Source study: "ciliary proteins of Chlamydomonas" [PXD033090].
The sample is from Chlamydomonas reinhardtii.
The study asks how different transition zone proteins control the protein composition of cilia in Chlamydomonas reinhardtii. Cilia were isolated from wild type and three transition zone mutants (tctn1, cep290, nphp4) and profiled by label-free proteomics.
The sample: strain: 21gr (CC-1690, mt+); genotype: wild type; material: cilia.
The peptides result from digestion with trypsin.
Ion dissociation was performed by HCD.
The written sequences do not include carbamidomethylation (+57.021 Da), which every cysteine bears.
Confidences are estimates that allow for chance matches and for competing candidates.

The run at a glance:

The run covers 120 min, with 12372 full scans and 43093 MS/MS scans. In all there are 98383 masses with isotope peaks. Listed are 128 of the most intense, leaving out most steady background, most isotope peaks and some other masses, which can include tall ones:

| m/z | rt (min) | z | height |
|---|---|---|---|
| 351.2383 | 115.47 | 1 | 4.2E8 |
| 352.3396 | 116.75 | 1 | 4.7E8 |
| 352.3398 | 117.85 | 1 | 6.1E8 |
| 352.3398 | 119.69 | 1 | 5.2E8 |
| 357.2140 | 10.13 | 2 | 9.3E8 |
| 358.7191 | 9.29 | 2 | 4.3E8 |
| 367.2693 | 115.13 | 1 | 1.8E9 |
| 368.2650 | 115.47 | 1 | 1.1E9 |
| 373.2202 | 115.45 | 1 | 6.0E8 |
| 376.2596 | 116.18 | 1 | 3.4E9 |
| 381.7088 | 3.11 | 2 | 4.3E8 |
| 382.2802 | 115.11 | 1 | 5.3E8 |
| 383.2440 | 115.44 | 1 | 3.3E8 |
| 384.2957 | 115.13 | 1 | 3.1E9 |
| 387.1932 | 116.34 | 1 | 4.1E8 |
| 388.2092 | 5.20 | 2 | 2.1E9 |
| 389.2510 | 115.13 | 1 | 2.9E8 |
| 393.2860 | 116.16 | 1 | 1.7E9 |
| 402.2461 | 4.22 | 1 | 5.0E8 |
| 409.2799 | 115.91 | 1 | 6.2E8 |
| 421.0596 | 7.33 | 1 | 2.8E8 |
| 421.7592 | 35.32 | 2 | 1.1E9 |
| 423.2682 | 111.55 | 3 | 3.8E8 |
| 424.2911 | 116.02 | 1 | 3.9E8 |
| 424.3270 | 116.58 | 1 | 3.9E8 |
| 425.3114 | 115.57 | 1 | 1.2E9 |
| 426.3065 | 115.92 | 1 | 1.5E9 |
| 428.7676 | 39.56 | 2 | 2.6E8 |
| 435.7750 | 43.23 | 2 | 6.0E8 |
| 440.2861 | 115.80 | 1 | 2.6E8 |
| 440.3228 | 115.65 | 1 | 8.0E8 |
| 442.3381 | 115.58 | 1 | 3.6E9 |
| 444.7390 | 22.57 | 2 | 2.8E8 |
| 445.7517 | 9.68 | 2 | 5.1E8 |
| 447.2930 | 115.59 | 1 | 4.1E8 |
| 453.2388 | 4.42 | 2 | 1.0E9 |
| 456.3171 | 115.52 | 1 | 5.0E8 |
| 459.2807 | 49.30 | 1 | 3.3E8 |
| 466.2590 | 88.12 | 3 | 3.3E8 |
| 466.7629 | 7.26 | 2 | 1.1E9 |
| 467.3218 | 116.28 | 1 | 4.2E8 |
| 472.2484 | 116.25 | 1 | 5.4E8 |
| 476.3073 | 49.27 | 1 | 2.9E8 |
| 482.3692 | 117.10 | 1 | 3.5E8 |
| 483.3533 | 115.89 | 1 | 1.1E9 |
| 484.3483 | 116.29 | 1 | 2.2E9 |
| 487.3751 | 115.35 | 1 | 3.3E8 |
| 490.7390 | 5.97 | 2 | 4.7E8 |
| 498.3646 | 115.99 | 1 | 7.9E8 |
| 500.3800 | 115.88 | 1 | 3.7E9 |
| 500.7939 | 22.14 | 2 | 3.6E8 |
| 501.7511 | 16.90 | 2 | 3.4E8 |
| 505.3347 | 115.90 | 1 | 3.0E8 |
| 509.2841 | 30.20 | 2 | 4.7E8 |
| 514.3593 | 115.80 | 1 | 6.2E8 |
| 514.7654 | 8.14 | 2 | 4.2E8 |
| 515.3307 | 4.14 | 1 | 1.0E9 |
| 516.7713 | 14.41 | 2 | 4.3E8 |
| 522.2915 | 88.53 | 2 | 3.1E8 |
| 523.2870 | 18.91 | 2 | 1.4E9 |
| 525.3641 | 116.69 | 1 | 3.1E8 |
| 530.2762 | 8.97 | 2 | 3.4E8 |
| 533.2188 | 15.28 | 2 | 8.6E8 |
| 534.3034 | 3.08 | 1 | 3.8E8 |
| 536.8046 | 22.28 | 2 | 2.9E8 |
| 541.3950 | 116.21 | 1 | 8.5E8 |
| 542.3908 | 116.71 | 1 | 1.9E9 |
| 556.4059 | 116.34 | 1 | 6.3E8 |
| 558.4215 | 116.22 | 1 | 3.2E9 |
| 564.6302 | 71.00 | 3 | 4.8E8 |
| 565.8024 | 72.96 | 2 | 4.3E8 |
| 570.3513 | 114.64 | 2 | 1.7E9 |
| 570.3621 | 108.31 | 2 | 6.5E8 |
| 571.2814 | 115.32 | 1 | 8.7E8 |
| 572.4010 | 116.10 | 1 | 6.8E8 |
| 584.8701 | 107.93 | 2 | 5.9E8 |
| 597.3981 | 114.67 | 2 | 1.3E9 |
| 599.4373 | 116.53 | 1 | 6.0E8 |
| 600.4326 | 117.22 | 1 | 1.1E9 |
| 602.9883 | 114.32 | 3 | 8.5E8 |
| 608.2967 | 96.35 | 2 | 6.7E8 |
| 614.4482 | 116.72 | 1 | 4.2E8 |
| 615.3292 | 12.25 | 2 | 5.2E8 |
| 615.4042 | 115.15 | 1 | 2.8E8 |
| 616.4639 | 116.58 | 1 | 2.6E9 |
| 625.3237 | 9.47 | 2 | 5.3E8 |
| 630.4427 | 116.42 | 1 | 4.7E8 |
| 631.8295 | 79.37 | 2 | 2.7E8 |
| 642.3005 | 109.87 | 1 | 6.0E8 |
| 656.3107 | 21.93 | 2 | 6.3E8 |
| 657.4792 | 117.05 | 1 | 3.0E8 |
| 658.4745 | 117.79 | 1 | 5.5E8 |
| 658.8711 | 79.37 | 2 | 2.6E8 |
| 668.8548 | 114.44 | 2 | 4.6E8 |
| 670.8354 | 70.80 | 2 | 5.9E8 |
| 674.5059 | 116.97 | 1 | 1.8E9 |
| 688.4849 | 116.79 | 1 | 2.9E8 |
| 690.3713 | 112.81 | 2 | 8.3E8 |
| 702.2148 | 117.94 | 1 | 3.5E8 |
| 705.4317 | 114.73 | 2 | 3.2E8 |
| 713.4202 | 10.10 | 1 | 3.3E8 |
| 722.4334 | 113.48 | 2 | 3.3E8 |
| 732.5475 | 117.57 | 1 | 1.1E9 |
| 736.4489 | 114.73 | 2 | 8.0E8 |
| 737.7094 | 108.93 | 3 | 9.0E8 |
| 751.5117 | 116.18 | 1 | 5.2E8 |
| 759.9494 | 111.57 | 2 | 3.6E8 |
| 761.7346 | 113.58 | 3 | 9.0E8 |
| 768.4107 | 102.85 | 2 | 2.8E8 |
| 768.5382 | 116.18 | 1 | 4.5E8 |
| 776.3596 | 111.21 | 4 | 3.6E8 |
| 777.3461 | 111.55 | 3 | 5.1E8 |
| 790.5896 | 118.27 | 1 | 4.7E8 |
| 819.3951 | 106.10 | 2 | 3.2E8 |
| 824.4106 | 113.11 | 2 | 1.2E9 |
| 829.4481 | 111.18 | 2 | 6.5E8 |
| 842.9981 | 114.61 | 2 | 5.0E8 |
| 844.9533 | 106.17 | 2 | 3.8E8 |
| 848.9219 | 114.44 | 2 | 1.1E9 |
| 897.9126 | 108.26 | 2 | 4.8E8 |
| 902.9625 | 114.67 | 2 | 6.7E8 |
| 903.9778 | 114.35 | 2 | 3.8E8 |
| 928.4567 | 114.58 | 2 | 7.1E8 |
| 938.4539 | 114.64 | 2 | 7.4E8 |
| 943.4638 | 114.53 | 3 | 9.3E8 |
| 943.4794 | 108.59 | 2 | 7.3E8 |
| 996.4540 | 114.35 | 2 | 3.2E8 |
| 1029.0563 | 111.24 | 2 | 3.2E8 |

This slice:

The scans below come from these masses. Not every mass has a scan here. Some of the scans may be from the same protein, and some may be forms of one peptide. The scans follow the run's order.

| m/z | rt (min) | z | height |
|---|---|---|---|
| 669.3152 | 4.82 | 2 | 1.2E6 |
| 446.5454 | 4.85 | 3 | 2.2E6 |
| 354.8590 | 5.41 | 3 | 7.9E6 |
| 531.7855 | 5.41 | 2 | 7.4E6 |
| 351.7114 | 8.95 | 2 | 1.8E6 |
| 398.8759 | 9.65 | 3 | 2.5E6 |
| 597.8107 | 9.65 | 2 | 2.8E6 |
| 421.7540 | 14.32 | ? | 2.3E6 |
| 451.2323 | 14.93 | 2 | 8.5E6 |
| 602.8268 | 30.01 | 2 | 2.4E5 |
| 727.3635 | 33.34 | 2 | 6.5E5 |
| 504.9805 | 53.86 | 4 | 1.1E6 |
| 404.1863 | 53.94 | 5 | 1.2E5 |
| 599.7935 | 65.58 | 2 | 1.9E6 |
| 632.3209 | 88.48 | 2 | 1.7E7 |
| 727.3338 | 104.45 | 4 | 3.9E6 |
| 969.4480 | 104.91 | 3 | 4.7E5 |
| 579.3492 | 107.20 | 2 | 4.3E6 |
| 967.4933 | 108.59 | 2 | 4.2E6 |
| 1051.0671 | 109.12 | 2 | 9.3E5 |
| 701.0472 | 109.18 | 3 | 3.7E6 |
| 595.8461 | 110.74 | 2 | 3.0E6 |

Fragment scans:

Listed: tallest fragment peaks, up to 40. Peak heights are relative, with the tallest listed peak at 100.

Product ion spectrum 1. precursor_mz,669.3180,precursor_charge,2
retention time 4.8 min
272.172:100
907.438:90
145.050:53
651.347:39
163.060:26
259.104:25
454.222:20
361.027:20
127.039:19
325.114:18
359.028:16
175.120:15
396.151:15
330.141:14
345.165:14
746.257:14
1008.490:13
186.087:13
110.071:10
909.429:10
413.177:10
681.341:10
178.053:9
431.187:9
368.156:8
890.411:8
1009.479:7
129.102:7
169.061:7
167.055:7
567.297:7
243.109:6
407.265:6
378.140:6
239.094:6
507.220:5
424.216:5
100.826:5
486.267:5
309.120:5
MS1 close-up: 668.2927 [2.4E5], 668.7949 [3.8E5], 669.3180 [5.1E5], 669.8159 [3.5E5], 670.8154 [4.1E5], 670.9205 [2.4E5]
Putative IDs:
- SGNATPENGHTPR (confidence 0.99)
Fragment ions:
110.071,Imm-H
175.120,y1
186.087,NA internal
243.109,GNA internal
259.104,b3
272.172,y2
330.141,b4
413.177,b5-18
431.187,b5
454.222,y8^2
567.297,y5
681.341,y6
890.411,y8-17
907.438,y8
1008.490,y9

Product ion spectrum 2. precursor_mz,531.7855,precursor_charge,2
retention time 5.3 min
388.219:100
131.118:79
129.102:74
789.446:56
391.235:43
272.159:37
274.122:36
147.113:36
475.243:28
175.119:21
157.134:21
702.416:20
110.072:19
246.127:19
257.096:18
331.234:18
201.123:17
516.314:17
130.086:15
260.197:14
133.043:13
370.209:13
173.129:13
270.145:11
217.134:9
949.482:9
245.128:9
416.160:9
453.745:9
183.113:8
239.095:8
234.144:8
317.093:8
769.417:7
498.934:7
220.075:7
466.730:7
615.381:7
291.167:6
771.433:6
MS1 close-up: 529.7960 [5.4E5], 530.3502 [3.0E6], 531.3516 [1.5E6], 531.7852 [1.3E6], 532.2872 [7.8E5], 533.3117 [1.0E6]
Putative IDs:
- LCSSVKPGSK (confidence 0.99)
Fragment ions:
129.102,y1-18
130.086,y1-17
133.043,Imm-C(cam)
147.113,y1
234.144,y2
246.127,a2
274.122,b2
291.167,y3
370.209,y4-18
388.219,y4
466.730,y9-17^2
475.243,y9^2
516.314,y5
615.381,y6
702.416,y7
771.433,y8-18
789.446,y8
949.482,y9

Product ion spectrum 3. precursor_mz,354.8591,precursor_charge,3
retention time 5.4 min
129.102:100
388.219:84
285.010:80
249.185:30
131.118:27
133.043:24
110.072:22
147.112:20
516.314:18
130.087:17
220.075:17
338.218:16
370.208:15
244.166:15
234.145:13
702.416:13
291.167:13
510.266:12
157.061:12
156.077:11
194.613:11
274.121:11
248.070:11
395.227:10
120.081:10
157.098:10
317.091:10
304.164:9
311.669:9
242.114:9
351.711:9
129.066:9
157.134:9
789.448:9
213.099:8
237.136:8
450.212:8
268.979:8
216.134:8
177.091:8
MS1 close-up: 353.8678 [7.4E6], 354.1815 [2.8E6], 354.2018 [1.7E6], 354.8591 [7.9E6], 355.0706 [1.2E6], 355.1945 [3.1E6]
Same neutral mass as scan 2, at another charge and at about the same time. The peaks in common include that scan's b2, y1, y2, y3, y4, y5, y7 and y8.
Putative IDs:
- LCSSVKPGSK (confidence 0.99)
Fragment ions:
129.102,y1-18
130.087,y1-17
133.043,Imm-C(cam)
147.112,y1
194.613,y4^2
216.134,y2-18
234.145,y2
242.114,PGS internal
274.121,b2
291.167,y3
351.711,y7^2
370.208,y4-18
388.219,y4
395.227,y8^2
516.314,y5
702.416,y7
789.448,y8

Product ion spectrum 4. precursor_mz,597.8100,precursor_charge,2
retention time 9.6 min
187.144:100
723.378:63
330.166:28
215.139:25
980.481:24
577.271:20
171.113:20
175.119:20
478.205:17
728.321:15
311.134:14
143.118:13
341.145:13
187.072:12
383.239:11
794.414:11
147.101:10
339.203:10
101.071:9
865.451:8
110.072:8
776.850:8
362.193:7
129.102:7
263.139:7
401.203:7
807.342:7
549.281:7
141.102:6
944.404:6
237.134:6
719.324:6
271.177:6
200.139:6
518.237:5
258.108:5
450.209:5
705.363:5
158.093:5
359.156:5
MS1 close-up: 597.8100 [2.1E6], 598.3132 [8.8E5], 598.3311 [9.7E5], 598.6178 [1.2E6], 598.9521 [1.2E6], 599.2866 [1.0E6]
Putative IDs:
- TLDAAPGGEHVK (confidence 0.90)
Fragment ions:
110.072,Imm-H
129.102,y1-18
187.072,DA internal
187.144,a2
215.139,b2
237.134,HV internal
258.108,DAA internal
330.166,b3
341.145,PGGE internal
362.193,y7^2
383.239,y3
401.203,b4
478.205,PGGEH internal
577.271,PGGEHV internal
705.363,y7-18
723.378,y7
794.414,y8
865.451,y9
980.481,y10

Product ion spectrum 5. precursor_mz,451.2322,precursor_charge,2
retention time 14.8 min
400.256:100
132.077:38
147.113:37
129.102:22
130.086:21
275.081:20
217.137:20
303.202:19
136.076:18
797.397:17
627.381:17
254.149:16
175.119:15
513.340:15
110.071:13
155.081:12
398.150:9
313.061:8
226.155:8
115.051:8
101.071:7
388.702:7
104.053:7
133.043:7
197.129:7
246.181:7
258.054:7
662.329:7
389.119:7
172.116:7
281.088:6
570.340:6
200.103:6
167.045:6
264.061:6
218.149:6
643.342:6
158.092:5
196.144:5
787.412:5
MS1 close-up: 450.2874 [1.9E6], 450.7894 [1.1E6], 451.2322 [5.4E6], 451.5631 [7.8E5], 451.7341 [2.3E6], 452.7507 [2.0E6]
Putative IDs:
- NCNLPGVK (confidence 0.99)
Fragment ions:
129.102,y1-18
130.086,y1-17
133.043,Imm-C(cam)
147.113,y1
155.081,PG internal
246.181,y2
254.149,PGV internal
258.054,b2-17
275.081,b2
303.202,y3
389.119,b3
400.256,y4
513.340,y5
627.381,y6
787.412,y7

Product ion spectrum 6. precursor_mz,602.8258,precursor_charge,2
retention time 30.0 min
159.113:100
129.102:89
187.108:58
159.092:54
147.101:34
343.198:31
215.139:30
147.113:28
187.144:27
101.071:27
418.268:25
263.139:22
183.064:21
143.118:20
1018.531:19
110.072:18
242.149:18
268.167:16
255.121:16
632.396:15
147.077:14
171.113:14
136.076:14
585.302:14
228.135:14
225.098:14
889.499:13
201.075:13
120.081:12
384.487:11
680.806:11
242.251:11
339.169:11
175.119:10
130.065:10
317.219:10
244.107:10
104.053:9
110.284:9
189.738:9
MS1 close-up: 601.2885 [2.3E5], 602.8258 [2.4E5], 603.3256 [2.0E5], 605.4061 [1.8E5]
Putative IDs:
- SVEEQTITAVK (confidence 0.99)
Fragment ions:
101.071,Imm-Q
129.102,y1-18
147.113,y1
159.113,a2
187.108,b2
317.219,y3
343.198,QTI internal
418.268,y4
632.396,y6
889.499,y8
1018.531,y9

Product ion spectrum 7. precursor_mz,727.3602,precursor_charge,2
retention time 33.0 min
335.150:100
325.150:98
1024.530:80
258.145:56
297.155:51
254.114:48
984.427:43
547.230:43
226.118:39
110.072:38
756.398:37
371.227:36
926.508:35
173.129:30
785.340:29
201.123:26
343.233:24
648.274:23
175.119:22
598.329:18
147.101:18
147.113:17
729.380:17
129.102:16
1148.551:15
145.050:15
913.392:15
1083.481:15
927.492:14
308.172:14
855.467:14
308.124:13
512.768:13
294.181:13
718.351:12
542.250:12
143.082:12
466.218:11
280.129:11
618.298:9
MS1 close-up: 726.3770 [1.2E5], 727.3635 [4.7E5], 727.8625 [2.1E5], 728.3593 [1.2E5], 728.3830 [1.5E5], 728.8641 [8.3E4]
Putative IDs:
- SLGLVAQHTPDCR (confidence 0.90)
Fragment ions:
110.072,Imm-H
173.129,a2
175.119,y1
201.123,b2
258.145,b3
335.150,y2
343.233,a4
371.227,b4
542.250,y9^2
547.230,y4
618.298,y11-18^2
648.274,y5
718.351,parent-18^2
785.340,y6
913.392,y7
984.427,y8
1083.481,y9

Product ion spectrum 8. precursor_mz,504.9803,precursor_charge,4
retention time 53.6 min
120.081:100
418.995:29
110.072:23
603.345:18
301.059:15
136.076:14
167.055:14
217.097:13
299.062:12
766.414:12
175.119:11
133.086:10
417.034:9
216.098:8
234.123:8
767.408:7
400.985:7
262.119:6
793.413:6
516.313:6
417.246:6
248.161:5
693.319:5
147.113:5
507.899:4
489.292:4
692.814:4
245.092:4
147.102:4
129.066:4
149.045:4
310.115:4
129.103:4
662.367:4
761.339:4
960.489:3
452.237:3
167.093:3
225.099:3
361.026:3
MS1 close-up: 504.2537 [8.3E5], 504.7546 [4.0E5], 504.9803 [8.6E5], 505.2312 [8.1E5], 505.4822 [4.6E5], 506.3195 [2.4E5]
Putative IDs:
- FNFSHGDHDGHYSVLER (confidence 0.99)
Fragment ions:
110.072,Imm-H
120.081,Imm-F
136.076,Imm-Y
175.119,y1
225.099,SH internal
234.123,a2
245.092,b2-17
262.119,b2
310.115,HGD internal
417.246,y3
452.237,y7^2
507.899,y13^3
516.313,y4
603.345,y5
692.814,y12^2
693.319,y12^2 iso1
761.339,y13^2
766.414,y6
960.489,y8

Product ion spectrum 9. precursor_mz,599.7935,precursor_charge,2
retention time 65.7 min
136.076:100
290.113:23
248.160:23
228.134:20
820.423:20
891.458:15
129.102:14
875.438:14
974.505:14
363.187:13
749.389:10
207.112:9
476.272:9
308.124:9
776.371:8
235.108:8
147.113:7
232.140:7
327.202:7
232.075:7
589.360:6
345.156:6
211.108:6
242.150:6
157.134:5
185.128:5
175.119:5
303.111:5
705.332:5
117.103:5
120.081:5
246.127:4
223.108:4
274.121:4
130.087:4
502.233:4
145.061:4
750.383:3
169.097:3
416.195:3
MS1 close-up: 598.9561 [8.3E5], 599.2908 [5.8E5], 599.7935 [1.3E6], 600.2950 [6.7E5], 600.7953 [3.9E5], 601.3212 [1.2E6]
Putative IDs:
- GSYAACLLDTK (confidence 0.99)
Fragment ions:
129.102,y1-18
130.087,y1-17
136.076,Imm-Y
145.061,b2
147.113,y1
207.112,YA-28 internal
232.075,AC internal
235.108,YA internal
246.127,CL-28 internal
248.160,y2
274.121,CL internal
290.113,b3-18
303.111,AAC internal
308.124,b3
345.156,ACL internal
363.187,y3
416.195,AACL internal
476.272,y4
502.233,CLLD internal
589.360,y5
749.389,y6
820.423,y7
891.458,y8

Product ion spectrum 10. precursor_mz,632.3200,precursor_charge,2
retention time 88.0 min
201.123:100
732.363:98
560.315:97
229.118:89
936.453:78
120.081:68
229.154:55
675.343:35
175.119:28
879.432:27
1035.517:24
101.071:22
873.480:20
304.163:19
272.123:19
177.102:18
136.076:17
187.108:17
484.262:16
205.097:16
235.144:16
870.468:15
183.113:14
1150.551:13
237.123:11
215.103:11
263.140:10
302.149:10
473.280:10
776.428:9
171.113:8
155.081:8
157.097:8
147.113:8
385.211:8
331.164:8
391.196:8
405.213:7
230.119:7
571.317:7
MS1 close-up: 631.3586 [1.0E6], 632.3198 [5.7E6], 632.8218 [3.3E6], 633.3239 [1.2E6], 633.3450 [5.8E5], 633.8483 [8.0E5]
Putative IDs:
- DIDDLQQFAAK (confidence 0.60)
Fragment ions:
101.071,Imm-Q
120.081,Imm-F
147.113,y1
201.123,a2
229.118,b2
675.343,y6-17
1035.517,y9

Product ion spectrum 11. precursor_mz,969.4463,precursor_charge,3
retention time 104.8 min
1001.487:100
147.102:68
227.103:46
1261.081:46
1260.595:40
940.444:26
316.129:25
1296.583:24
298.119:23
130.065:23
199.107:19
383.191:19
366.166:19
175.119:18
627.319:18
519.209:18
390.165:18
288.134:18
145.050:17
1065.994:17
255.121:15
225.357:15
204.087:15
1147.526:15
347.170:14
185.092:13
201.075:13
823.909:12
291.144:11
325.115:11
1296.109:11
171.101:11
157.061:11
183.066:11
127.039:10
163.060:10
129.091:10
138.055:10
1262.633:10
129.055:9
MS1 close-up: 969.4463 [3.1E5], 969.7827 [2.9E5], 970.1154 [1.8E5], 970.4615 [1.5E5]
Putative IDs:
- EWAPEYEPEEIRPPQDTPDVHSER (confidence 0.90)
Fragment ions:
175.119,y1
288.134,a2
298.119,b2-18
316.129,b2
390.165,PEY internal
519.209,PEYE internal
627.319,y5
823.909,y14^2
940.444,y8
1001.487,y17^2
1065.994,y18^2
1147.526,y19^2
1260.595,y21^2
1296.109,y22^2

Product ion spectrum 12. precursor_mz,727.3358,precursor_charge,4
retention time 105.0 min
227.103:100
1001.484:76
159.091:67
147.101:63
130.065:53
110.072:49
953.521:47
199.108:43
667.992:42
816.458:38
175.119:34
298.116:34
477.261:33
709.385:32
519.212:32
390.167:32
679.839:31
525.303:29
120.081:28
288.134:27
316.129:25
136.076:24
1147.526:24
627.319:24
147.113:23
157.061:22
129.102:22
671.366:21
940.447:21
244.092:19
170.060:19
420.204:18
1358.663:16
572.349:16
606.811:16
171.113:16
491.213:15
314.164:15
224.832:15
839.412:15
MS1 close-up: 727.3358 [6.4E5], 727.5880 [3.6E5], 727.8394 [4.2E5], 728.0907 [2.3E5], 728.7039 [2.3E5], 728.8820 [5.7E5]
The same neutral mass as scan 11, in a different charge state and at about the same time. Shared peaks include that scan's b2, y1, y5, y8, y17^2 and y19^2.
Putative IDs:
- EWAPEYEPEEIRPPQDTPDVHSER (confidence 0.90)
Fragment ions:
110.072,Imm-H
136.076,Imm-Y
159.091,Imm-W
175.119,y1
288.134,a2
298.116,b2-18
314.164,y5^2
316.129,b2
390.167,PEY internal
420.204,y7^2
627.319,y5
667.992,y17^3
940.447,y8
1001.484,y17^2
1147.526,y19^2

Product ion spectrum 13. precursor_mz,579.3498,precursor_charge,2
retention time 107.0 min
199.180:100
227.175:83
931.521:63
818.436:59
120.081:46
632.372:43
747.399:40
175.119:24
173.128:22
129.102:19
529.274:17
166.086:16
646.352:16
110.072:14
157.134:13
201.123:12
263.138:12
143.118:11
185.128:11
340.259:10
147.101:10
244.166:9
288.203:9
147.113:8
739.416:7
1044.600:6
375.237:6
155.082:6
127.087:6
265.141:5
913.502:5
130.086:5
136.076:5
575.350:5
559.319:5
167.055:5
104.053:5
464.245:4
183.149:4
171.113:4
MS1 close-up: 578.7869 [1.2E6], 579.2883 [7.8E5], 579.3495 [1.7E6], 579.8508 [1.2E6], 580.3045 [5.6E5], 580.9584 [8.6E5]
Putative IDs:
- ILLADGSISIR (confidence 0.99)
Fragment ions:
157.134,LA-28 internal
173.128,SI-28 internal
175.119,y1
185.128,LA internal
199.180,a2
201.123,SI internal
227.175,b2
288.203,y2
340.259,b3
375.237,y3
575.350,y5
632.372,y6
747.399,y7
818.436,y8
913.502,y9-18
931.521,y9
1044.600,y10

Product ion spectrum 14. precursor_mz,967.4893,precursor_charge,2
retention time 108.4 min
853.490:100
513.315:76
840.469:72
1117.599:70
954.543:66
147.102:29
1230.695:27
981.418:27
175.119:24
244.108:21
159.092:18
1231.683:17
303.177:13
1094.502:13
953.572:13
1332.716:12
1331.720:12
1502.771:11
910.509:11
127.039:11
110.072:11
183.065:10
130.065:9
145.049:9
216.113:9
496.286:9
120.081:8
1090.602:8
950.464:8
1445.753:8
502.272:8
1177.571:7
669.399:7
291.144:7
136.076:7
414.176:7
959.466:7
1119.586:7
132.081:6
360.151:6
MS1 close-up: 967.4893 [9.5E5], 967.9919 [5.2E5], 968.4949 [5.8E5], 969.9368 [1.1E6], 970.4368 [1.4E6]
Putative IDs:
- GWSTGNTLYTPSGVPIQR (confidence 0.99)
Fragment ions:
136.076,Imm-Y
159.092,Imm-W
175.119,y1
216.113,a2
244.108,b2
303.177,y2
360.151,STGN internal
414.176,b4-18
496.286,y4-17
513.315,y4
669.399,y6
853.490,y8
954.543,y9
1117.599,y10
1230.695,y11
1331.720,y12
1332.716,y12 iso1
1445.753,y13
1502.771,y14

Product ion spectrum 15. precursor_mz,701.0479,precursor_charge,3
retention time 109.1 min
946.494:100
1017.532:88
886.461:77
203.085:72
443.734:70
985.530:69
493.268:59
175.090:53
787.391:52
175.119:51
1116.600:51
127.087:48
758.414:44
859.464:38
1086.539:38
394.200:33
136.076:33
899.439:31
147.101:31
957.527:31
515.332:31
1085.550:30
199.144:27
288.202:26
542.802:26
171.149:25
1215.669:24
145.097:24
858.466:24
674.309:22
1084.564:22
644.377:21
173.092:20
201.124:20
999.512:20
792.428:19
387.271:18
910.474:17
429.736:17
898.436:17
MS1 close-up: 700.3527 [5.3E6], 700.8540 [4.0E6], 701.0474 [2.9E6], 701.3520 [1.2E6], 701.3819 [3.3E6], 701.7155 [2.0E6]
Putative IDs:
- YRPPCLVVVASTNEQVLR (confidence 0.99)
Fragment ions:
136.076,Imm-Y
171.149,VV-28 internal
175.119,y1
199.144,VV internal
288.202,y2
387.271,y3
394.200,b6^2
443.734,b7^2
493.268,b8^2
515.332,y4
542.802,b9^2
644.377,y5
674.309,b5
758.414,y6
787.391,b6
858.466,a7
859.464,y7
886.461,b7
946.494,y8
957.527,a8
985.530,b8
1017.532,y9
1116.600,y10
1215.669,y11

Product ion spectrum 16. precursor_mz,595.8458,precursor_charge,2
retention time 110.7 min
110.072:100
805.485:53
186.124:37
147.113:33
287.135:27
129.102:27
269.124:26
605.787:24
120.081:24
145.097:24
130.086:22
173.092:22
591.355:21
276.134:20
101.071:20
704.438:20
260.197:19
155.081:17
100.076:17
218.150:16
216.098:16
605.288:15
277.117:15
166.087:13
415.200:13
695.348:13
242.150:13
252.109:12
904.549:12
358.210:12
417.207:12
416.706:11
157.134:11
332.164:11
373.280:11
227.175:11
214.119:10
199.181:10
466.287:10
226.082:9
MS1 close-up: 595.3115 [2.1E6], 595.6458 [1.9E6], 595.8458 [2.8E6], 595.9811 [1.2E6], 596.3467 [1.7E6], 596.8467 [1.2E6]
Putative IDs:
- ATNVTLSMILK (confidence 0.99)
Fragment ions:
129.102,y1-18
130.086,y1-17
145.097,a2
147.113,y1
155.081,b2-18
173.092,b2
260.197,y2
269.124,b3-18
287.135,b3
332.164,LSM internal
373.280,y3
591.355,y5
704.438,y6
805.485,y7
904.549,y8

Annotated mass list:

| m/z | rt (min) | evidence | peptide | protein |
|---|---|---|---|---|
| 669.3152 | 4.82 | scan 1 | SGNATPENGHTPR | Pyruvate kinase (A0A2K3DST4) |
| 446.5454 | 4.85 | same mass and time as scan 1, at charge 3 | SGNATPENGHTPR | Pyruvate kinase (A0A2K3DST4) |
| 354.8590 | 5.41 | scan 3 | LCSSVKPGSK | Pyruvate kinase (A0A2K3DST4) |
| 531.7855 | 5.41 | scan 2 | LCSSVKPGSK | Pyruvate kinase (A0A2K3DST4) |
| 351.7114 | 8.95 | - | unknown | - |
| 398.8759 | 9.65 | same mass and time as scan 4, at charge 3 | TLDAAPGGEHVK | Pyruvate kinase (A0A2K3DST4) |
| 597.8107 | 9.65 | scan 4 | TLDAAPGGEHVK | Pyruvate kinase (A0A2K3DST4) |
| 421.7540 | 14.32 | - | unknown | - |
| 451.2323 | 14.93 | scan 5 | NCNLPGVK | Pyruvate kinase (A0A2K3DST4) |
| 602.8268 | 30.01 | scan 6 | SVEEQTITAVK | Pyruvate kinase (A0A2K3DST4) |
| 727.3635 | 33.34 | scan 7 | SLGLVAQHTPDCR | Pyruvate kinase (A0A2K3DST4) |
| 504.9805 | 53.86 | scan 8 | FNFSHGDHDGHYSVLER | Pyruvate kinase (A0A2K3DST4) |
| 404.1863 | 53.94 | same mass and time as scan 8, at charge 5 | FNFSHGDHDGHYSVLER | Pyruvate kinase (A0A2K3DST4) |
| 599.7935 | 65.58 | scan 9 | GSYAACLLDTK | Pyruvate kinase (A0A2K3DST4) |
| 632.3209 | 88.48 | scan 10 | DIDDLQQFAAK (uncertain) | Pyruvate kinase (A0A2K3DST4), if the peptide is right |
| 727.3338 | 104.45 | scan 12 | EWAPEYEPEEIRPPQDTPDVHSER | Pyruvate kinase (A0A2K3DST4) |
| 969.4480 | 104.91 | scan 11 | EWAPEYEPEEIRPPQDTPDVHSER | Pyruvate kinase (A0A2K3DST4) |
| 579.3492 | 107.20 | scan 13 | ILLADGSISIR | Pyruvate kinase (A0A2K3DST4) |
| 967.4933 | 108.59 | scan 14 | GWSTGNTLYTPSGVPIQR | Pyruvate kinase (A0A2K3DST4) |
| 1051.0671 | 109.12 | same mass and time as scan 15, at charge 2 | YRPPCLVVVASTNEQVLR | Pyruvate kinase (A0A2K3DST4) |
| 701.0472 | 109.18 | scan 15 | YRPPCLVVVASTNEQVLR | Pyruvate kinase (A0A2K3DST4) |
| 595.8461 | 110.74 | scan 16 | ATNVTLSMILK | Pyruvate kinase (A0A2K3DST4) |

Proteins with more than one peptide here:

- Scans 1, 2, 3, 4, 5, 6, 7, 8, 9, 11, 12, 13, 14, 15 and 16: 13 peptides of Pyruvate kinase (CHLRE_05g234700v5, A0A2K3DST4). These scans cover residues 32-44, 101-111, 117-151, 189-205, 214-224, 279-299, 324-331, 374-385, 583-600, 633-645 and 677-694 of its 2306 residues. Scan 10 may belong here too.